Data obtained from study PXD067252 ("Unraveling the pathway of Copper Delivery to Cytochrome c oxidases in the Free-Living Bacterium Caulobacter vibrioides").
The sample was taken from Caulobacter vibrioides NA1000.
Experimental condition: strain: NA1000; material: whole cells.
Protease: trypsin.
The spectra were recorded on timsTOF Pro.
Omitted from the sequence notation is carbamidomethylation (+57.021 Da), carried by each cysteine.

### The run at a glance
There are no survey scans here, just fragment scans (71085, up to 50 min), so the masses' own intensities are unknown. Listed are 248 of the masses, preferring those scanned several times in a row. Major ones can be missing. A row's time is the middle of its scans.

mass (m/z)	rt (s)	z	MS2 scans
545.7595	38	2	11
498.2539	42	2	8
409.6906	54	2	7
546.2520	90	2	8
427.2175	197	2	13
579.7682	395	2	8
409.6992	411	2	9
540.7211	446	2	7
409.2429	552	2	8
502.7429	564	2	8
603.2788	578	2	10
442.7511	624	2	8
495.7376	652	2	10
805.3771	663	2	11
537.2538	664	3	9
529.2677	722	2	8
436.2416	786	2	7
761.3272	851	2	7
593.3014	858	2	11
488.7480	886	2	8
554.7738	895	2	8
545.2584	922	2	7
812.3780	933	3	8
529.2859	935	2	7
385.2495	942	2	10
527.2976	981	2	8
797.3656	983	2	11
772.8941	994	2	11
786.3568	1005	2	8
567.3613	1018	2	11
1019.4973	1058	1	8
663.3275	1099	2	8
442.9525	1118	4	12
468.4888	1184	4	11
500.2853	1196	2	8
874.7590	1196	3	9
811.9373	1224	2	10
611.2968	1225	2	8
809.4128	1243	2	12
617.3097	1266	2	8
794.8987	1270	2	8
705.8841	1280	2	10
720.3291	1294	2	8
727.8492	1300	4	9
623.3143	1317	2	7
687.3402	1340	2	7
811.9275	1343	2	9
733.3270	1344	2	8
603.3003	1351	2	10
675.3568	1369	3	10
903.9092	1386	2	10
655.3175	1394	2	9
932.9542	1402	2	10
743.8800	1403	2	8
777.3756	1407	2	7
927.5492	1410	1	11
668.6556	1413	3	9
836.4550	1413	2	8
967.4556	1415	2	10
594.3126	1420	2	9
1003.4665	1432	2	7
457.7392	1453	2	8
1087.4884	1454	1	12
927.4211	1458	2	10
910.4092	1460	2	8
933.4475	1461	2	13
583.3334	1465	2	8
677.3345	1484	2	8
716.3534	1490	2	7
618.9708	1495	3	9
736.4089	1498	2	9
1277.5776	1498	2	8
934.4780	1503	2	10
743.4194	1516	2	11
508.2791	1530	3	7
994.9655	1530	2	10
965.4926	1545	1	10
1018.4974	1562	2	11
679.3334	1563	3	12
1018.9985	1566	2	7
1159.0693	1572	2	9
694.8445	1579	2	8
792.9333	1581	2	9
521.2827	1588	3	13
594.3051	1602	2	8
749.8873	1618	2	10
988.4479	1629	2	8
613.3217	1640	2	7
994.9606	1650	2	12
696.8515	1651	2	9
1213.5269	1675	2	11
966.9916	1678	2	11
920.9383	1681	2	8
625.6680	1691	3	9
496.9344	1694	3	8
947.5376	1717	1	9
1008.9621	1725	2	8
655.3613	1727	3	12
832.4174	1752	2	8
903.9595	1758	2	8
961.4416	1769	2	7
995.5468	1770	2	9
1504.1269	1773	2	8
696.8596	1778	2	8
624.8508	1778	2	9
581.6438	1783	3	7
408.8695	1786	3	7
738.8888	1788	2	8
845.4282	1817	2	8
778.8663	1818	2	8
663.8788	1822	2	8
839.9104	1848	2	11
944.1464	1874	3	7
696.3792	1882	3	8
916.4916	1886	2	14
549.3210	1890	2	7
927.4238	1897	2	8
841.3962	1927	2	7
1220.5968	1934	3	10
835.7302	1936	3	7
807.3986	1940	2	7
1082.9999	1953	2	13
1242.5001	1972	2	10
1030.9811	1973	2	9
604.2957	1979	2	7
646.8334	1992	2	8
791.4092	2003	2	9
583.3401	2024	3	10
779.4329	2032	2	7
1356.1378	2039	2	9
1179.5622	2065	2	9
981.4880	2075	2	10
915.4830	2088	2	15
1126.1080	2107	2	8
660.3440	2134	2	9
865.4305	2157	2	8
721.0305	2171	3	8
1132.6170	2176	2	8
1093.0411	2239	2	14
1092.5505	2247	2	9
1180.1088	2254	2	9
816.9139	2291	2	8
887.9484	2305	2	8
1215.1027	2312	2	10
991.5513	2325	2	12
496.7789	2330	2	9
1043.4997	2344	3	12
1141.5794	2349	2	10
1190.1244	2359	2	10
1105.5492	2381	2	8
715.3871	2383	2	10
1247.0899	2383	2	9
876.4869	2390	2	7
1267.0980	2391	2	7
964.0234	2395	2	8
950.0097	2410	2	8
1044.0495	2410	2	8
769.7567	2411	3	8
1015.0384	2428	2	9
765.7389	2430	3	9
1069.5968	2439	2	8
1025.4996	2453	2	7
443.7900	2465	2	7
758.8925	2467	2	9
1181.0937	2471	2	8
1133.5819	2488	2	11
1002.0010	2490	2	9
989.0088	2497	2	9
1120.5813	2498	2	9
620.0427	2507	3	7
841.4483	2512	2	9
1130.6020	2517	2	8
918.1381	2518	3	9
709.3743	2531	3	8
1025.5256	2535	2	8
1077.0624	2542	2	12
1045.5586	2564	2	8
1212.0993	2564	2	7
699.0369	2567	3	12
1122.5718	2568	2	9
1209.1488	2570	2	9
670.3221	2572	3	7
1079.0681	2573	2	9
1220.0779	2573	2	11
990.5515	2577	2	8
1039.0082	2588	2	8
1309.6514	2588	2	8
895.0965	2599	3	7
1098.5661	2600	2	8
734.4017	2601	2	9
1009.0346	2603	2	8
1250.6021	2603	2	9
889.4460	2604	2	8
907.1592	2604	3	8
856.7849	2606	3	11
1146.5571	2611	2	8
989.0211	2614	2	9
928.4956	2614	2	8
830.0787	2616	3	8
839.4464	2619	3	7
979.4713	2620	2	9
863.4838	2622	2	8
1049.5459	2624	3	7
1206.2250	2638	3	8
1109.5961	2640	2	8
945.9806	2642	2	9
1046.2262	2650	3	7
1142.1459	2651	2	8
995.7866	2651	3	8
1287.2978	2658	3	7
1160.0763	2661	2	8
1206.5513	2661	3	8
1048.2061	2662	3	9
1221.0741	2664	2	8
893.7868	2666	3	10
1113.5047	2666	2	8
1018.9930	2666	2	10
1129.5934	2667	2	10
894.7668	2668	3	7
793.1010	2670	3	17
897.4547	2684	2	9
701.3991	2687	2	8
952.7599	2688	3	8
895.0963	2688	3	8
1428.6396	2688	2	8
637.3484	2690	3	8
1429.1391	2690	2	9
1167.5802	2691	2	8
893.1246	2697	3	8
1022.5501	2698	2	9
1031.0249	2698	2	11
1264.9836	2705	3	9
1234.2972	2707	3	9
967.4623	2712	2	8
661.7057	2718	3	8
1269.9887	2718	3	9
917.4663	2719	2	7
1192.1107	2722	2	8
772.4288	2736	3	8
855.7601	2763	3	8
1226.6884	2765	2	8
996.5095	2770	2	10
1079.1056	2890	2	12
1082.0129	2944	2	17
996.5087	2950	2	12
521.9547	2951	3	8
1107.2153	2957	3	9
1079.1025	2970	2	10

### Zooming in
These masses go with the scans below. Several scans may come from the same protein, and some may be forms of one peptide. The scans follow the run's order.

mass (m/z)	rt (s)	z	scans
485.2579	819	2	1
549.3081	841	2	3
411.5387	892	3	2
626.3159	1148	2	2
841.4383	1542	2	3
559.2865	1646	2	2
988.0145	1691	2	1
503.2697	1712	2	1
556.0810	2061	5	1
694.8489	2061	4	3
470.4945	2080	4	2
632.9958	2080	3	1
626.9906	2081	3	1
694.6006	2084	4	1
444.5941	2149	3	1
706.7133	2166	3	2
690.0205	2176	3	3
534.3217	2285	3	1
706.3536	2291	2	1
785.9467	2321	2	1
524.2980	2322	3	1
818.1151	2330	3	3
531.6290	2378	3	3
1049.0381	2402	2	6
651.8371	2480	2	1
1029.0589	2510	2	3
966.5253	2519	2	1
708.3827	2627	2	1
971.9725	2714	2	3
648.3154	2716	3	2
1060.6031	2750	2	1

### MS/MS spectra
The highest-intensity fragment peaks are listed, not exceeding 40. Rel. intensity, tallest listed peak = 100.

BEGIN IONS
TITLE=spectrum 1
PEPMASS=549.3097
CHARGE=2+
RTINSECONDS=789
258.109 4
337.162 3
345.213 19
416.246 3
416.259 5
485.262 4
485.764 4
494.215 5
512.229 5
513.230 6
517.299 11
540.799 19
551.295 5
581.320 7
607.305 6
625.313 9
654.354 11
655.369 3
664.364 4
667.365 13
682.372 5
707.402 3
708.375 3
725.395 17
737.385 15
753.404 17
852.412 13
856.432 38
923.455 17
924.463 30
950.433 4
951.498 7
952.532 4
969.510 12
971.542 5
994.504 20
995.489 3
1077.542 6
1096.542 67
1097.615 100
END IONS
Top candidate: KLMAHTAPTK
Certainty: 0.99
Other contenders: nothing close
Peak identities:
345.21  y3
416.25  y4
485.26  y9++
485.76  y9++ isotope
517.30  y5
540.80  precursor-NH3++
581.32  b5
654.35  y6
664.36  b6-H2O
682.37  b6
708.38  y7-NH3
725.40  y7
753.40  b7
856.43  y8
951.50  b9
969.51  y9
1097.62  precursor

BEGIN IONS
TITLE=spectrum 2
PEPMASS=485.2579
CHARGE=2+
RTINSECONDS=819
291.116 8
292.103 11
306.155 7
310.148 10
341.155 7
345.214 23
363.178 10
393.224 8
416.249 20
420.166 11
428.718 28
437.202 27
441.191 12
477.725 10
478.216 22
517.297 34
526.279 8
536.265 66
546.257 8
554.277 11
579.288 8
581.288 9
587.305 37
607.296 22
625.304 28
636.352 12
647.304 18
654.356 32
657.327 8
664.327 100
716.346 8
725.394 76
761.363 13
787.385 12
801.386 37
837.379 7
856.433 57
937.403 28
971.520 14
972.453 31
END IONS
Relative to scan 1, the neutral mass is about 128.10 Da lighter. Recurring here: that scan's y3, y4, y5, y6, y7 and y8. Shifted by that mass: scan 1's b6 to 554.28 (b5 here), b7 to 625.30 (b6 here).
Top candidate: LMAHTAPTK
Certainty: 0.90
Other contenders: nothing close
Peak identities:
310.15  internal AHT
345.21  y3
416.25  y4
428.72  y8++
441.19  internal MAHT
517.30  y5
526.28  a5
536.27  b5-H2O
554.28  b5
607.30  b6-H2O
625.30  b6
636.35  y6-H2O
654.36  y6
725.39  y7
856.43  y8

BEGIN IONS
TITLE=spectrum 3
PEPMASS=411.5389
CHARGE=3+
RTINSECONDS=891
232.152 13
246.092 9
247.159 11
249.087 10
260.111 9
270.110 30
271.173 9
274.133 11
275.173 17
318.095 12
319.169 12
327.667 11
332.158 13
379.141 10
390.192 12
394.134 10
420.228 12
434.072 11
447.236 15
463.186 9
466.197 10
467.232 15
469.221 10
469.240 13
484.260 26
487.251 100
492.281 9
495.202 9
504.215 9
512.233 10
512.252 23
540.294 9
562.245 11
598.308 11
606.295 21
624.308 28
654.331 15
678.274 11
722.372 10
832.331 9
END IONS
Top candidate: KGYYPHPDGAK
Certainty: 0.99
Other contenders: nothing close
Peak identities:
270.11  internal PDG
275.17  y3
332.16  b3-NH3
390.19  y4
469.24  y5-H2O
487.25  y5
512.25  b4
606.30  y6-H2O
624.31  y6

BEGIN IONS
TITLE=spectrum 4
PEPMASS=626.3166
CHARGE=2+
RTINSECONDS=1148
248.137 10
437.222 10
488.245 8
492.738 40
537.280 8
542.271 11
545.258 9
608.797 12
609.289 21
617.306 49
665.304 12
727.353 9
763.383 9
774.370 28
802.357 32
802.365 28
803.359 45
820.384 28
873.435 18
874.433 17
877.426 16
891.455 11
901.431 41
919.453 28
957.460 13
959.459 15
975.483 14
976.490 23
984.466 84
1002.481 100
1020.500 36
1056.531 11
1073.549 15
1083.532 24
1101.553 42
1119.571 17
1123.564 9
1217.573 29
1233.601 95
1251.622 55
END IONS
Top candidate: no confident match

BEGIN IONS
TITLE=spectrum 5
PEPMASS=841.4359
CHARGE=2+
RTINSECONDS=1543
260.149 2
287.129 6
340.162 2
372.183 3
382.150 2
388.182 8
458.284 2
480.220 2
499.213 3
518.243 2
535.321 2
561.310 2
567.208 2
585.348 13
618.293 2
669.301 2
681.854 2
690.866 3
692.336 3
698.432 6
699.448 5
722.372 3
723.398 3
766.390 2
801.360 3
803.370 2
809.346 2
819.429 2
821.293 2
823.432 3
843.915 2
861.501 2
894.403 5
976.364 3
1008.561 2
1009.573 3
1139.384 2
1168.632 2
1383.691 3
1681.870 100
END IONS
Top candidate: GTQTQGTFYLQRPGK
Certainty: 0.90
Other contenders: nothing close
Peak identities:
388.18  b4
499.21  b5-NH3
585.35  y5
698.43  y6
803.37  b8-H2O
861.50  y7
1008.56  y8
1681.87  precursor

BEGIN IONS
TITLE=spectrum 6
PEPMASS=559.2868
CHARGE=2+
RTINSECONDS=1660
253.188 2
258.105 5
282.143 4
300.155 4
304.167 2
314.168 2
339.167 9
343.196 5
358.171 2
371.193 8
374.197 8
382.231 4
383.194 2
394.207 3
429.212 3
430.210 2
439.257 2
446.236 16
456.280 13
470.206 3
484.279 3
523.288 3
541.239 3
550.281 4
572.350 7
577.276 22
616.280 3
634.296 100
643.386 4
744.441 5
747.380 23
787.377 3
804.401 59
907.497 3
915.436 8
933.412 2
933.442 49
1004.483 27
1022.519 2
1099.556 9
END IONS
Top candidate: LAEGLGMAAER
Certainty: 0.99
Other contenders: nothing close
Peak identities:
282.14  internal EGL-H2O
300.16  internal EGL
314.17  b3
343.20  a4
358.17  y3-NH3
371.19  b4
374.20  y7++
429.21  y4-NH3
446.24  y4
456.28  a5
484.28  b5
523.29  b6-H2O
550.28  precursor-H2O++
577.28  y5
616.28  y6-H2O
634.30  y6
747.38  y7
787.38  y8-NH3
804.40  y8
915.44  y9-H2O
933.44  y9
1004.48  y10

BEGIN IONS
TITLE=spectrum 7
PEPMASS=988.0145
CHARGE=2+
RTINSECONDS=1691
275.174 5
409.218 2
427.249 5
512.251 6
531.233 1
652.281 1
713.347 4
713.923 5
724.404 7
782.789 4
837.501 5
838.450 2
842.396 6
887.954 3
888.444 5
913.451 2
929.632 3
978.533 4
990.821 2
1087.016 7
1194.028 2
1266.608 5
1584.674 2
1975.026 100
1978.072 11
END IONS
Top candidate: TVPDDGKEPAGAAGVALPPGR
Certainty: 0.90
Other contenders: nothing close
Peak identities:
409.22  y4-NH3
713.35  b7
724.40  y16++
837.50  y9
842.40  b8
887.95  y19++
1266.61  b14
1975.03  precursor

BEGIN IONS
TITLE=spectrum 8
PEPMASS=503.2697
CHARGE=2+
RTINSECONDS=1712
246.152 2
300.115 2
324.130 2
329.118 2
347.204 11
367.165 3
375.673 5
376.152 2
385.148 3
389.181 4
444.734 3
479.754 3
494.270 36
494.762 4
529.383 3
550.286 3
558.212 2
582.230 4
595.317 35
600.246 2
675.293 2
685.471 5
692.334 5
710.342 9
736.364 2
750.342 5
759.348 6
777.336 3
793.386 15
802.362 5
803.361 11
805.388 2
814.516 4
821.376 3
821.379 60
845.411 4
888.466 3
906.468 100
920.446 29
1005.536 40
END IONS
Top candidate: VLT[-18.0106]DTFTAR
Certainty: 0.85
Other contenders: nothing close
Peak identities:
246.15  y2
347.20  y3
444.73  y8-H2O++
494.27  y4
494.76  precursor-NH3++
595.32  y5
692.33  y6-H2O
710.34  y6
793.39  y7
888.47  y8-H2O
906.47  y8
1005.54  precursor

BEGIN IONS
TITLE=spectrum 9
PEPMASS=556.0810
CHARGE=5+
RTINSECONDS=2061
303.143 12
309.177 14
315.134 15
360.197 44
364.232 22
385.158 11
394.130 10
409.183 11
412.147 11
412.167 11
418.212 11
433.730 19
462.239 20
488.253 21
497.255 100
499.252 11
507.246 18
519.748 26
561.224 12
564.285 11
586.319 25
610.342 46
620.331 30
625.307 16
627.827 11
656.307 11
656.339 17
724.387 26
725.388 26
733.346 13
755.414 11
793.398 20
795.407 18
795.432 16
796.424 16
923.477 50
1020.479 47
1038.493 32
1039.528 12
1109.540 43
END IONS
Top candidate: MAGKPACTLLHLGPGYAN[+0.9840]GAANLHNAR
Certainty: 0.90
Other contenders: nothing close
Peak identities:
360.20  y3
364.23  internal LLH
409.18  b8++
433.73  y8++
462.24  y9++
488.25  internal CTLL
497.26  y4
519.75  y10++
561.22  internal PGYAN[+0.9840]G
610.34  y5
656.34  internal PACTLL
724.39  y6
795.43  y7
923.48  y9
1038.49  y10
1109.54  y11

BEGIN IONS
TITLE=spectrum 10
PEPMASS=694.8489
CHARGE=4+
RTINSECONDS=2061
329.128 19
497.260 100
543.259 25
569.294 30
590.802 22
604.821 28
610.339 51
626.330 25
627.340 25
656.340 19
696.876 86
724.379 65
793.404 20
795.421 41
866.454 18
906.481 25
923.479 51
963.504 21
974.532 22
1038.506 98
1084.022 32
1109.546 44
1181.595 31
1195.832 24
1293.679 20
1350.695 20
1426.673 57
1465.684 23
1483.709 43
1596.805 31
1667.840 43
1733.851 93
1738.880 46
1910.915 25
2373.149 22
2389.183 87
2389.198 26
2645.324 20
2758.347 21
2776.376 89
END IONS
The same neutral mass as scan 9, at another charge and at about the same time. Shared peaks include that scan's y4, y5, y6, y7, y9, y10 and y11.
Top candidate: MAGKPACTLLHLGPGYAN[+0.9840]GAANLHNAR
Certainty: 0.99
Other contenders: nothing close
Peak identities:
329.13  internal PAC
497.26  y4
543.26  internal PACTL
590.80  b11++
610.34  y5
656.34  internal PACTLL
724.38  y6
795.42  y7
866.45  y8
923.48  y9
1038.51  y10
1084.02  b22++
1109.55  y11
1293.68  b12
1350.70  b13
1426.67  y14
1483.71  y15
1596.81  y16
1667.84  b16
1733.85  y17
1738.88  b17
1910.92  b19
2389.18  y23
2645.32  y26
2776.38  precursor

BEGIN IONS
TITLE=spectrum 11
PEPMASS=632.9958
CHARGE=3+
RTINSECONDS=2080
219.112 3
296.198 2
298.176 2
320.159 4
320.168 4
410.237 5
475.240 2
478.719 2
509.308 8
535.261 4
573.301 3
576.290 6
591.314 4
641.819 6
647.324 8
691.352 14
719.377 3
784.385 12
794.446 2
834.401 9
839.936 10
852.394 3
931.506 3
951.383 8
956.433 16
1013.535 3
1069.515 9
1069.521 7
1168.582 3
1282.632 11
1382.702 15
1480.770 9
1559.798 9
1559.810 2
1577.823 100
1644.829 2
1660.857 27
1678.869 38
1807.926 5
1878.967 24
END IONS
Top candidate: AFTPVVNVIGDHATYHR
Certainty: 0.99
Other contenders: nothing close
Peak identities:
219.11  b2
296.20  internal PVV
298.18  internal TPV
320.16  b3
410.24  internal PVVN
475.24  y3
478.72  y8++
509.31  internal PVVNV
535.26  y9++
576.29  y4
641.82  y11++
647.32  y5
691.35  y12++
784.39  y6
839.94  y15++
956.43  y8
1069.52  y9
1168.58  y10
1282.63  y11
1480.77  y13
1559.81  y14-H2O
1577.82  y14
1660.86  y15-H2O
1678.87  y15
1807.93  y16-H2O

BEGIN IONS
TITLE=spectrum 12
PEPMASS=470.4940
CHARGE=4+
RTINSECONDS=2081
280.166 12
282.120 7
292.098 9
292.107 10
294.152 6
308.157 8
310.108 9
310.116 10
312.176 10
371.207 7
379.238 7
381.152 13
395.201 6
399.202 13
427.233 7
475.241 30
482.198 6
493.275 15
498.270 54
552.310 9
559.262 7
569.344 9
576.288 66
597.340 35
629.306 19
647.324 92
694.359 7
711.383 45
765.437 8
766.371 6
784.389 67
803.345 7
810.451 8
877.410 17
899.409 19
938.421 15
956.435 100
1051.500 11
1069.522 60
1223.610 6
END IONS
Compared with scan 11, this peptide measures about 18.02 Da lighter. Recurring here: that scan's y3, y4, y5, y6, y8 and y9.
Top candidate: AFT[-18.0106]PVVNVIGDHATYHR
Certainty: 0.80
Other contenders: nothing close
Peak identities:
280.17  internal T[-18.0106]PV
310.12  internal GDH
312.18  y2
371.21  a4
381.15  internal GDHA
399.20  b4
427.23  internal FT[-18.0106]PV
475.24  y3
498.27  b5
559.26  y4-NH3
569.34  a6
576.29  y4
597.34  b6
647.32  y5
694.36  b7-NH3
711.38  b7
766.37  y6-H2O
784.39  y6
810.45  b8
899.41  y7
938.42  y8-H2O
956.44  y8
1051.50  y9-H2O
1069.52  y9

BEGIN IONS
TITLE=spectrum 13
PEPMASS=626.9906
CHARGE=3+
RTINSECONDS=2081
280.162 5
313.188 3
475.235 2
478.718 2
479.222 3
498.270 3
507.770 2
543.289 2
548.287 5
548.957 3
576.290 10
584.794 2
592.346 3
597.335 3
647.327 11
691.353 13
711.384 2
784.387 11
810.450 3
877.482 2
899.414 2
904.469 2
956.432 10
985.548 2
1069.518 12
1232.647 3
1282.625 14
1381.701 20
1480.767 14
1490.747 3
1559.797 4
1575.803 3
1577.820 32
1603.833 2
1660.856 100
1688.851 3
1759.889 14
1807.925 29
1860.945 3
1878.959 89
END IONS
Compared with scan 11, the neutral mass is about 18.02 Da lighter. Recurring here: scan 11's y6, y8, y8++, y9, y11, y12++, y13 and y14. Shifted by that mass: that scan's y15 to 1660.86.
Top candidate: AFT[-18.0106]PVVNVIGDHATYHR
Certainty: 0.85
Other contenders: nothing close
Peak identities:
313.19  internal VVN
475.24  y3
478.72  y8++
479.22  y8++ isotope
498.27  b5
576.29  y4
584.79  y10++
597.34  b6
647.33  y5
691.35  y12++
711.38  b7
784.39  y6
810.45  b8
899.41  y7
904.47  y16++
956.43  y8
1069.52  y9
1232.65  b12
1282.63  y11
1381.70  y12
1480.77  y13
1559.80  y14-H2O
1577.82  y14
1660.86  y15
1807.93  y16
1878.96  precursor

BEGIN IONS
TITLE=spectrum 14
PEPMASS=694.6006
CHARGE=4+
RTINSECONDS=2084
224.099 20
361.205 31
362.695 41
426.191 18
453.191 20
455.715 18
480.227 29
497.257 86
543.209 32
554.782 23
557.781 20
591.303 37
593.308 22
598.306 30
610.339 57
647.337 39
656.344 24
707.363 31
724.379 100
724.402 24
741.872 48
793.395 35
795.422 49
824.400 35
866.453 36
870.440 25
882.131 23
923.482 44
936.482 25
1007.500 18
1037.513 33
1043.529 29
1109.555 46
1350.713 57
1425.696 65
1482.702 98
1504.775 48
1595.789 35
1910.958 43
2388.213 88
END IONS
Relative to scan 10, this peptide measures about 0.99 Da lighter. The peaks in common include scan 10's b13, y4, y5, y6, y7, y8 and y9. Shifted by that mass: that scan's y10 to 1037.51, y14 to 1425.70, y15 to 1482.70, y16 to 1595.79, y23 to 2388.21.
Top candidate: MAGKPACTLLHLGPGYANGAANLHNAR
Certainty: 0.99
Other contenders: nothing close
Peak identities:
362.70  y6++
480.23  y4-NH3
497.26  y4
554.78  y11++
593.31  y5-NH3
610.34  y5
647.34  b12++
656.34  internal PACTLL
707.36  y6-NH3
724.38  y6
741.87  y15++
795.42  y7
866.45  y8
882.13  y26+++
923.48  y9
1037.51  y10
1043.53  b10
1350.71  b13
1425.70  y14
1482.70  y15
1504.78  b15
1595.79  y16
2388.21  y23

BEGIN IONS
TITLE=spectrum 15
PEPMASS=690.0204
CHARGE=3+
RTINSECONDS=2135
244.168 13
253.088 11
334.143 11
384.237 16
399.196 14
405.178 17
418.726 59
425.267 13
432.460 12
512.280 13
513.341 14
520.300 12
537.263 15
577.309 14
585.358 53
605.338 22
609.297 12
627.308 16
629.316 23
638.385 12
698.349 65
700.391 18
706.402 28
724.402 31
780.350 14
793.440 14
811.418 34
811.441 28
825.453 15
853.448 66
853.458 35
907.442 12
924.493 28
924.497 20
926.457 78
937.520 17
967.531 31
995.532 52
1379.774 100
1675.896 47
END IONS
Top candidate: NLRPVGSEAAFDLADLHDK
Certainty: 0.99
Other contenders: nothing close
Peak identities:
384.24  b3
399.20  y3
405.18  internal AAFD
512.28  y4
537.26  y9++
609.30  y5-H2O
627.31  y5
629.32  b12++
698.35  y6
706.40  b7-H2O
724.40  b7
811.44  y7
825.45  a8
853.45  b8
924.49  b9
926.46  y8
967.53  a10
995.53  b10

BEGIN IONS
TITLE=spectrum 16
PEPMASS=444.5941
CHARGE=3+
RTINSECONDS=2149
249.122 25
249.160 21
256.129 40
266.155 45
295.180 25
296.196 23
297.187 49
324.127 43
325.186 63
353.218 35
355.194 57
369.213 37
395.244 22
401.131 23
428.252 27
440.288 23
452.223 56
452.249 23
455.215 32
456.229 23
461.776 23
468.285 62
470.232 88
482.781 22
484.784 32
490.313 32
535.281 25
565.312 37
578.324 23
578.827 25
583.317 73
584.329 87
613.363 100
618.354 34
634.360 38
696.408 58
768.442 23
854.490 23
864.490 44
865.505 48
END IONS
Top candidate: LPSAVPALLEGHK
Certainty: 0.90
Other contenders: nothing close
Peak identities:
256.13  internal PSA
324.13  internal EGH
355.19  internal PSAV
369.21  b4
440.29  a5
452.22  y4-H2O
452.25  internal PSAVP
468.29  b5
470.23  y4
565.31  y5-H2O
583.32  y5
584.33  b12-H2O++
618.35  b7-H2O
696.41  y6
864.49  y8

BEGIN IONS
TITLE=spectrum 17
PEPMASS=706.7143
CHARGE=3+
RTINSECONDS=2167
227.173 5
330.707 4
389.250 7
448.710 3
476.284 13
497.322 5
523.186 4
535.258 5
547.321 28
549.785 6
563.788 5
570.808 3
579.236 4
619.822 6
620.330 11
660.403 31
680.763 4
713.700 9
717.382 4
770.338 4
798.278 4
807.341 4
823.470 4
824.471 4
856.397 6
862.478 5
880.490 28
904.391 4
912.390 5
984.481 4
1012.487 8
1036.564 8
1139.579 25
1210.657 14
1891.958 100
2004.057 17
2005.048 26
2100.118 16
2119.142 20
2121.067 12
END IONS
Top candidate: IIGGRPGTGGTDGVGYLASTLR
Certainty: 0.99
Other contenders: nothing close
Peak identities:
227.17  b2
330.71  y6++
389.25  y3
476.28  y4
497.32  b5
547.32  y5
619.82  b14++
660.40  y6
823.47  y7
862.48  y8-H2O
880.49  y8
1036.56  y10
1139.58  b13
1891.96  y20
2005.05  y21

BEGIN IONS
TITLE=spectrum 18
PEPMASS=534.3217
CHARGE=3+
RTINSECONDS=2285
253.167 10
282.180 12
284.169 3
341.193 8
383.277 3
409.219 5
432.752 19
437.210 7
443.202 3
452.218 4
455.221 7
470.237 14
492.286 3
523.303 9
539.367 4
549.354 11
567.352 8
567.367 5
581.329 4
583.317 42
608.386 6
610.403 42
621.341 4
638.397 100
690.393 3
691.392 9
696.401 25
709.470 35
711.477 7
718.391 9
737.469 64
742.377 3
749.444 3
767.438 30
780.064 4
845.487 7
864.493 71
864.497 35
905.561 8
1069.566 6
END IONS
Relative to scan 16, this peptide measures about 269.18 Da heavier. Recurring here: that scan's y4, y5, y6 and y8. Moved by the same mass: that scan's b4 to 638.40 (b6 here), b5 to 737.47 (b7 here).
Top candidate: LRLPSAVPALLEGHK
Certainty: 0.99
Other contenders: nothing close
Peak identities:
253.17  b2-NH3
282.18  internal PAL
284.17  y2
341.19  y3
383.28  b3
432.75  y8++
452.22  y4-H2O
470.24  y4
539.37  a5
549.35  b5-H2O
567.37  b5
581.33  internal PALLEG
583.32  y5
610.40  a6
638.40  b6
696.40  y6
709.47  a7
737.47  b7
749.44  y7-H2O
767.44  y7
864.49  y8
905.56  b9

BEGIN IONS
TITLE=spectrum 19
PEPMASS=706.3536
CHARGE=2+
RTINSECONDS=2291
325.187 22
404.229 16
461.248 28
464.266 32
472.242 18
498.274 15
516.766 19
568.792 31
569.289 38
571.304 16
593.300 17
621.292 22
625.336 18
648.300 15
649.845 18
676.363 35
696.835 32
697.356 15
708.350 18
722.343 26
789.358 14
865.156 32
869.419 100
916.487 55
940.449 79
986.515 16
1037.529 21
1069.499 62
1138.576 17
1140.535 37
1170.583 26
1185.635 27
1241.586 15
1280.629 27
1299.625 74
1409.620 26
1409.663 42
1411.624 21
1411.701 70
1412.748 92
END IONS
Top candidate: VATAEAFEEAFAR
Certainty: 0.90
Other contenders: nothing close
Peak identities:
325.19  b4-H2O
464.27  y4
472.24  b5
593.30  y5
621.29  y11++
648.30  y12-NH3++
722.34  y6
869.42  y7
940.45  y8
1069.50  y9
1140.54  y10
1241.59  y11

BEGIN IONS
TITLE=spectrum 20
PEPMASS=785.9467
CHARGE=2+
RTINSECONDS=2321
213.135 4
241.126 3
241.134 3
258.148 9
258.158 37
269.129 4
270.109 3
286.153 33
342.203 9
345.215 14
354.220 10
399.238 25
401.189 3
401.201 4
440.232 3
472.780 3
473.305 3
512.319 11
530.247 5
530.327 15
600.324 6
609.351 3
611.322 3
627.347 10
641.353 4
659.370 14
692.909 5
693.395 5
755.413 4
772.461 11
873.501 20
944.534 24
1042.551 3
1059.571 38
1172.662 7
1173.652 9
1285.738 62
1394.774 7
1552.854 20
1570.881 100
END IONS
Top candidate: WVLLDATLEGKPTK
Certainty: 0.99
Other contenders: nothing close
Peak identities:
258.16  a2
286.15  b2
342.20  internal LLD
345.22  y3
399.24  b3
401.20  internal LDAT
472.78  y9++
473.31  y4
512.32  b4
530.33  y5
609.35  b5-H2O
627.35  b5
641.35  y6-H2O
659.37  y6
692.91  y13++
772.46  y7
873.50  y8
944.53  y9
1042.55  y10-NH3
1059.57  y10
1172.66  y11
1285.74  y12
1570.88  precursor

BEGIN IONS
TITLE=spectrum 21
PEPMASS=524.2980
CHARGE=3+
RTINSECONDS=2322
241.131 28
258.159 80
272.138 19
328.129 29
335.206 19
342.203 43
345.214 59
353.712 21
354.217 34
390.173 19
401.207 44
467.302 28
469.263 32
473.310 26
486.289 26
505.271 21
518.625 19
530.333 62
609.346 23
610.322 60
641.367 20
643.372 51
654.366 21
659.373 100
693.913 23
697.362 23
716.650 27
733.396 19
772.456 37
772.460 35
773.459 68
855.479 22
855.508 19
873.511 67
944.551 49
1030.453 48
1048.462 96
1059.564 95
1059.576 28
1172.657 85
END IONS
The same neutral mass as scan 20, at another charge and at about the same time. Shared peaks include that scan's y4, y5, y6, y7, y8, y9, y10 and y11.
Top candidate: WVLLDATLEGKPTK
Certainty: 0.99
Other contenders: nothing close
Peak identities:
258.16  a2
342.20  internal LLD
345.21  y3
401.21  internal LDAT
473.31  y4
518.63  precursor-NH3+++
530.33  y5
609.35  b5-H2O
641.37  y6-H2O
643.37  y12++
659.37  y6
772.46  y7
855.51  y8-H2O
873.51  y8
944.55  y9
1059.56  y10
1172.66  y11

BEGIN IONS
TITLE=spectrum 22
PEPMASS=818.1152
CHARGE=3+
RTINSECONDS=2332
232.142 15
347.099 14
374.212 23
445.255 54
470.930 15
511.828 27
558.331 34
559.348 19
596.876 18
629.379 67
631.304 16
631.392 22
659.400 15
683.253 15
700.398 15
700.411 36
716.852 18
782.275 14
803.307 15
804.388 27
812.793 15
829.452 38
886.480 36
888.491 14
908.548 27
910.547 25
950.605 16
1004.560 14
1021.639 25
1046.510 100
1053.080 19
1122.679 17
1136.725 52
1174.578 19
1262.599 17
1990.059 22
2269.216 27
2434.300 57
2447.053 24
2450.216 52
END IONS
Top candidate: ALGGATKPVLLLGSGACGEAALAAAGR
Certainty: 0.99
Other contenders: nothing close
Peak identities:
232.14  y2
374.21  y4
445.26  y5
558.33  y6
559.35  b12-NH3++
629.38  y7
631.30  y14++
631.39  b14-NH3++
659.40  b15-H2O++
700.41  y8
829.45  y9
886.48  y10
908.55  b10
1004.56  b22++
1021.64  b11
1046.51  y11
1174.58  y13
1990.06  b22-H2O

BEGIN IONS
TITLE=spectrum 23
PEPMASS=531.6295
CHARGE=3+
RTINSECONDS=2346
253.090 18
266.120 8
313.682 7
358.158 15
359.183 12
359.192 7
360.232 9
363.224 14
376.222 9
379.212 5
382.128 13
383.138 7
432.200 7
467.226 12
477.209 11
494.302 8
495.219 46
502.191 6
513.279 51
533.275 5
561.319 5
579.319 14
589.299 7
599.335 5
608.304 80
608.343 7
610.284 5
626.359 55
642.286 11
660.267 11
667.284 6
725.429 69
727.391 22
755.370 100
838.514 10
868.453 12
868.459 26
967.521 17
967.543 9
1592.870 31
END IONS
Top candidate: HDELLFIVIHQTK
Certainty: 0.99
Other contenders: nothing close
Peak identities:
253.09  b2
313.68  y5++
358.16  internal DEL
359.19  y3-NH3
363.22  y6++
376.22  y3
467.23  a4
477.21  b4-H2O
495.22  b4
513.28  y4
608.30  b5
608.34  y5-H2O
626.36  y5
725.43  y6
755.37  b6
838.51  y7
868.46  b7
967.52  b8
1592.87  precursor

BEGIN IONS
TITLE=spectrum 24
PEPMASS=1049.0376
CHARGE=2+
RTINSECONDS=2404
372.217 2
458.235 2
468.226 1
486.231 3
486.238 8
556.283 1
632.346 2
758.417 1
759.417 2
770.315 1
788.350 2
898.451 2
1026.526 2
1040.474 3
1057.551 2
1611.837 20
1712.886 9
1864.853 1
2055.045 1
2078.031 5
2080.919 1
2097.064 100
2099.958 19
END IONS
Top candidate: GPMVTPPAFAAPDAASVEAVAK
Certainty: 0.60
Other contenders: nothing close
Peak identities:
468.23  b5-H2O
486.24  b5
556.28  y12-NH3++
898.45  b9
1057.55  y11
1611.84  y17
1712.89  y18
2097.06  precursor

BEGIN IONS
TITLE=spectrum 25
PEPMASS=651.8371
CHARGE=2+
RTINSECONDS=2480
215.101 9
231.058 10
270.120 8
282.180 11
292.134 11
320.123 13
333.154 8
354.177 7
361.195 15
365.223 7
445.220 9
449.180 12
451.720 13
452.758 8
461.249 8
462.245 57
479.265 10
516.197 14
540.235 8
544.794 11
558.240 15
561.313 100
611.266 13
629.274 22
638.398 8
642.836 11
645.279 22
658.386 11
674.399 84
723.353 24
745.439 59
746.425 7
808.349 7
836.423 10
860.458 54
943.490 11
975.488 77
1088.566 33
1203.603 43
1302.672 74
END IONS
Top candidate: VDLDDALVTWR
Certainty: 0.99
Other contenders: nothing close
Peak identities:
215.10  b2
361.20  y2
445.22  y3-NH3
462.25  y3
540.24  b5-H2O
544.79  y9++
558.24  b5
561.31  y4
611.27  b6-H2O
629.27  b6
642.84  precursor-H2O++
674.40  y5
745.44  y6
860.46  y7
975.49  y8
1088.57  y9
1203.60  y10
1302.67  precursor

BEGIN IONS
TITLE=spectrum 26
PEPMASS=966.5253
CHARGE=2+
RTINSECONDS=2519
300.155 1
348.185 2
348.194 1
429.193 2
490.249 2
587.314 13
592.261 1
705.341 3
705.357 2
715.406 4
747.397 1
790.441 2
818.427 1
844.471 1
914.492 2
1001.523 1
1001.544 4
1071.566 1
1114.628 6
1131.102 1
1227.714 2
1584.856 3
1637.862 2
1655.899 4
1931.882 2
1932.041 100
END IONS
Top candidate: YLALDELLSAQKPLSDR
Certainty: 0.99
Other contenders: nothing close
Peak identities:
300.16  internal ALD
348.19  b3
587.31  y5
705.34  b6
715.41  y6
818.43  b7
914.49  y8
1001.54  y9
1071.57  b10-H2O
1114.63  y10
1227.71  y11
1584.86  y14
1637.86  y15-H2O
1655.90  y15
1932.04  precursor

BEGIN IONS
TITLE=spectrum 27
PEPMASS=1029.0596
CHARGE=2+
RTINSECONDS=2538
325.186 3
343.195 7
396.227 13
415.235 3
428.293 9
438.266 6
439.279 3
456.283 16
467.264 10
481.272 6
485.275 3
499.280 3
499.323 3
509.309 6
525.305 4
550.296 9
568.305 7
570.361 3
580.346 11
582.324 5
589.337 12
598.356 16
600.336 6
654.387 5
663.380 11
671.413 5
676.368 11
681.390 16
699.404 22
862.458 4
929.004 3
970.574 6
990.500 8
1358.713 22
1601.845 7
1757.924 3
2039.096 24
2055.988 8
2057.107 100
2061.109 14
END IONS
Top candidate: LSVGVAATPATVQWSPMTLK
Certainty: 0.90
Other contenders: nothing close
Peak identities:
438.27  b5-H2O
456.28  b5
509.31  b6-H2O
570.36  a7
580.35  b7-H2O
589.34  y5
598.36  b7
671.41  a8
676.37  y6
681.39  b8-H2O
699.40  b8
862.46  y7
929.00  y18++
990.50  y8
1358.71  y12
1601.85  y15
1757.92  y17
2057.11  precursor

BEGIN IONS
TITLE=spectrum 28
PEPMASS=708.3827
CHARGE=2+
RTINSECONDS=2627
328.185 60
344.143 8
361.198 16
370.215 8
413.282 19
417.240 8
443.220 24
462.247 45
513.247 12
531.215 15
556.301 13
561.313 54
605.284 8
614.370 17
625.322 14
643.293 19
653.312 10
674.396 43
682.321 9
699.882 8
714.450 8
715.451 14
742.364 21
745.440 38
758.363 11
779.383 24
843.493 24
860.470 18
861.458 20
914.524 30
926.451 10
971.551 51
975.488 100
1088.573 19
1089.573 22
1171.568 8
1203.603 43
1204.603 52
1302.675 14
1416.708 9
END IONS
Compared with scan 25, the neutral mass is about 113.09 Da heavier. Recurring here: that scan's y3, y4, y5, y6, y7, y8, y9 and y10. Moved by the same mass: scan 25's b2 to 328.19 (b3 here), b6 to 742.36 (b7 here).
Top candidate: LVDLDDALVTWR
Certainty: 0.99
Other contenders: nothing close
Peak identities:
328.19  b3
344.14  internal DLD
361.20  y2
462.25  y3
556.30  b5
561.31  y4
653.31  b6-H2O
674.40  y5
742.36  b7
745.44  y6
860.47  y7
975.49  y8
1088.57  y9
1089.57  y9 isotope
1203.60  y10
1204.60  y10 isotope
1302.68  y11

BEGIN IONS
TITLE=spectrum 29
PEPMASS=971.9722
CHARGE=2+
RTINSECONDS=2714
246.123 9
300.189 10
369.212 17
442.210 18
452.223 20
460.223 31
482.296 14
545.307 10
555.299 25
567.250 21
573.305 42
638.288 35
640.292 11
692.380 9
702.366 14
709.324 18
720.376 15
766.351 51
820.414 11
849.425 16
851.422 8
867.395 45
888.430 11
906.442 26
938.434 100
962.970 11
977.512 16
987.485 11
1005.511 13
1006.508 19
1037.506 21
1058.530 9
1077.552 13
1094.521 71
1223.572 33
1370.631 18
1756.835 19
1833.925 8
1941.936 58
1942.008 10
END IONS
Top candidate: SVLCLFEGVATGAADGYGR
Certainty: 0.99
Other contenders: nothing close
Peak identities:
300.19  b3
442.21  b4-H2O
452.22  y4
460.22  b4
555.30  b5-H2O
567.25  y5
573.31  b5
638.29  y6
692.38  a6
702.37  b6-H2O
709.32  y7
720.38  b6
766.35  y8
849.43  b7
867.40  y9
888.43  b8-H2O
906.44  b8
938.43  y10
962.97  precursor-H2O++
977.51  a9
987.49  b9-H2O
1005.51  b9
1037.51  y11
1058.53  b10-H2O
1094.52  y12
1223.57  y13
1370.63  y14
1756.84  y17

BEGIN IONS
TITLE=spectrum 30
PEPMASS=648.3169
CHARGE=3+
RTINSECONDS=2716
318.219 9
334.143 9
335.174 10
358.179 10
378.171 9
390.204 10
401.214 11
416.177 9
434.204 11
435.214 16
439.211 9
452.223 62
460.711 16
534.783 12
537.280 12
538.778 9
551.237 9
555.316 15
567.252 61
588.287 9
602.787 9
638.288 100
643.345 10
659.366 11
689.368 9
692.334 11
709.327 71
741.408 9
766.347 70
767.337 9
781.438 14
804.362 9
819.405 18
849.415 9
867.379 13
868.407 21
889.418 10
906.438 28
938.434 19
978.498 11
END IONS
Same neutral mass as scan 29, at another charge and at about the same time. The peaks in common include scan 29's b7, b8, y4, y5, y6, y7, y8 and y10.
Top candidate: SVLCLFEGVATGAADGYGR
Certainty: 0.99
Other contenders: nothing close
Peak identities:
390.20  internal LFE
434.20  y9++
452.22  y4
460.71  y10-H2O++
567.25  y5
638.29  y6
709.33  y7
766.35  y8
849.42  b7
906.44  b8
938.43  y10

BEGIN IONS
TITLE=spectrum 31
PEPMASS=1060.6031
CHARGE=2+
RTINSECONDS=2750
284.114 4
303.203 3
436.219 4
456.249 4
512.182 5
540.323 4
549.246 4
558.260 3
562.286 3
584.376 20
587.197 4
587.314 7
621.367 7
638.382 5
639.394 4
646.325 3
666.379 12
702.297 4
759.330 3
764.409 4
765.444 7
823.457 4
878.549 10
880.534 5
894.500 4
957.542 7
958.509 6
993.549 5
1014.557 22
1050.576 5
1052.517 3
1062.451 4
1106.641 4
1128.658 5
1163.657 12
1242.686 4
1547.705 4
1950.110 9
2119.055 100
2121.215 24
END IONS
Top candidate: GLPADLVVLDLGPFEPALVGK
Certainty: 0.90
Other contenders: nothing close
Peak identities:
303.20  y3
436.22  b5-H2O
584.38  y6
638.38  a7
666.38  b7
765.44  b8
878.55  b9
957.54  y9
993.55  b10
1014.56  y10
1106.64  b11
1163.66  b12
1242.69  y12
1950.11  y19

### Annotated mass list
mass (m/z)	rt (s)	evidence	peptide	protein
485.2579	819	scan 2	LMAHTAPTK	Aspartyl protease (A0A0H3CDY0)
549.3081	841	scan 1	KLMAHTAPTK	Aspartyl protease (A0A0H3CDY0)
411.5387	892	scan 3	KGYYPHPDGAK	Ribosomal-protein-S18-alanine acetyltransferase (A0A0H3C3N4)
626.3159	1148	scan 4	unknown	-
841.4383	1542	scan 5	GTQTQGTFYLQRPGK	Outer-membrane lipoproteins carrier protein (A0A0H3CEG1)
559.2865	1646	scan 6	LAEGLGMAAER	Acetolactate synthase (A0A0H3C5S6)
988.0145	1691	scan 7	TVPDDGKEPAGAAGVALPPGR	peptidoglycan lytic exotransglycosylase (A0A0H3CDC9)
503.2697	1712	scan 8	VLT[-18.0106]DTFTAR	Acetolactate synthase (A0A0H3C5S6)
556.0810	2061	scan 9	MAGKPACTLLHLGPGYAN[+0.9840]GAANLHNAR	Acetolactate synthase (A0A0H3C5S6)
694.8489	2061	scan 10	MAGKPACTLLHLGPGYAN[+0.9840]GAANLHNAR	Acetolactate synthase (A0A0H3C5S6)
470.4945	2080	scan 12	AFT[-18.0106]PVVNVIGDHATYHR (uncertain)	Acetolactate synthase (A0A0H3C5S6), if the peptide is right
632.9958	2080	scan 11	AFTPVVNVIGDHATYHR	Acetolactate synthase (A0A0H3C5S6)
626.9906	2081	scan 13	AFT[-18.0106]PVVNVIGDHATYHR	Acetolactate synthase (A0A0H3C5S6)
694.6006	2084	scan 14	MAGKPACTLLHLGPGYANGAANLHNAR	Acetolactate synthase (A0A0H3C5S6)
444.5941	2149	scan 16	LPSAVPALLEGHK	tauC
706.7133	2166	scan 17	IIGGRPGTGGTDGVGYLASTLR	kynA
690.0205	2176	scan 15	NLRPVGSEAAFDLADLHDK	Ribosomal-protein-S18-alanine acetyltransferase (A0A0H3C3N4)
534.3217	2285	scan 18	LRLPSAVPALLEGHK	tauC
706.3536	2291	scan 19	VATAEAFEEAFAR	Acetolactate synthase (A0A0H3C5S6)
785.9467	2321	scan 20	WVLLDATLEGKPTK	Aspartyl protease (A0A0H3CDY0)
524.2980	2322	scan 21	WVLLDATLEGKPTK	Aspartyl protease (A0A0H3CDY0)
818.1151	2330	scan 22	ALGGATKPVLLLGSGACGEAALAAAGR	Acetolactate synthase (A0A0H3C5S6)
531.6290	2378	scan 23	HDELLFIVIHQTK	kynA
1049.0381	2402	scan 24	GPMVTPPAFAAPDAASVEAVAK (uncertain)	Acetolactate synthase (A0A0H3C5S6), if the peptide is right
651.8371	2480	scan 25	VDLDDALVTWR	kynA
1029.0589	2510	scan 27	LSVGVAATPATVQWSPMTLK	Aspartyl protease (A0A0H3CDY0)
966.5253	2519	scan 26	YLALDELLSAQKPLSDR	kynA
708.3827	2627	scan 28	LVDLDDALVTWR	kynA
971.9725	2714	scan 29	SVLCLFEGVATGAADGYGR	Acetolactate synthase (A0A0H3C5S6)
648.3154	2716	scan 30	SVLCLFEGVATGAADGYGR	Acetolactate synthase (A0A0H3C5S6)
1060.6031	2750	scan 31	GLPADLVVLDLGPFEPALVGK	peptidoglycan lytic exotransglycosylase (A0A0H3CDC9)

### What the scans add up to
- Scans 1, 2, 20, 21 and 27: 4 peptides of Aspartyl protease (CCNA_03098, A0A0H3CDY0). These scans cover residues 170-189, 192-205 and 244-253 of its 316 residues.
- Scans 3 and 15: 2 peptides of Ribosomal-protein-S18-alanine acetyltransferase (CCNA_00056, A0A0H3C3N4). These scans cover residues 2-20 and 129-139 of its 150 residues.
- Scans 6, 8, 9, 10, 11, 13, 14, 19, 22, 29 and 30: 7 peptides of Acetolactate synthase (CCNA_00397, A0A0H3C5S6). These scans cover residues 42-87, 89-105, 193-219, 227-235 and 475-498 of its 512 residues. Scans 12 and 24 may belong here too.
- Scans 7 and 31: 2 peptides of peptidoglycan lytic exotransglycosylase (CCNA_03856, A0A0H3CDC9). These scans cover residues 157-177 and 295-315 of its 395 residues.
- Scans 16 and 18: 2 peptides of Taurine transport system permease protein tauC (tauC, A0A0H3CAJ5). These scans cover residues 165-179 of its 252 residues.
- Scans 17, 23, 25, 26 and 28: 5 peptides of Tryptophan 2,3-dioxygenase (kynA, Q9A4E8). These scans cover residues 10-39, 207-218 and 228-249 of its 263 residues.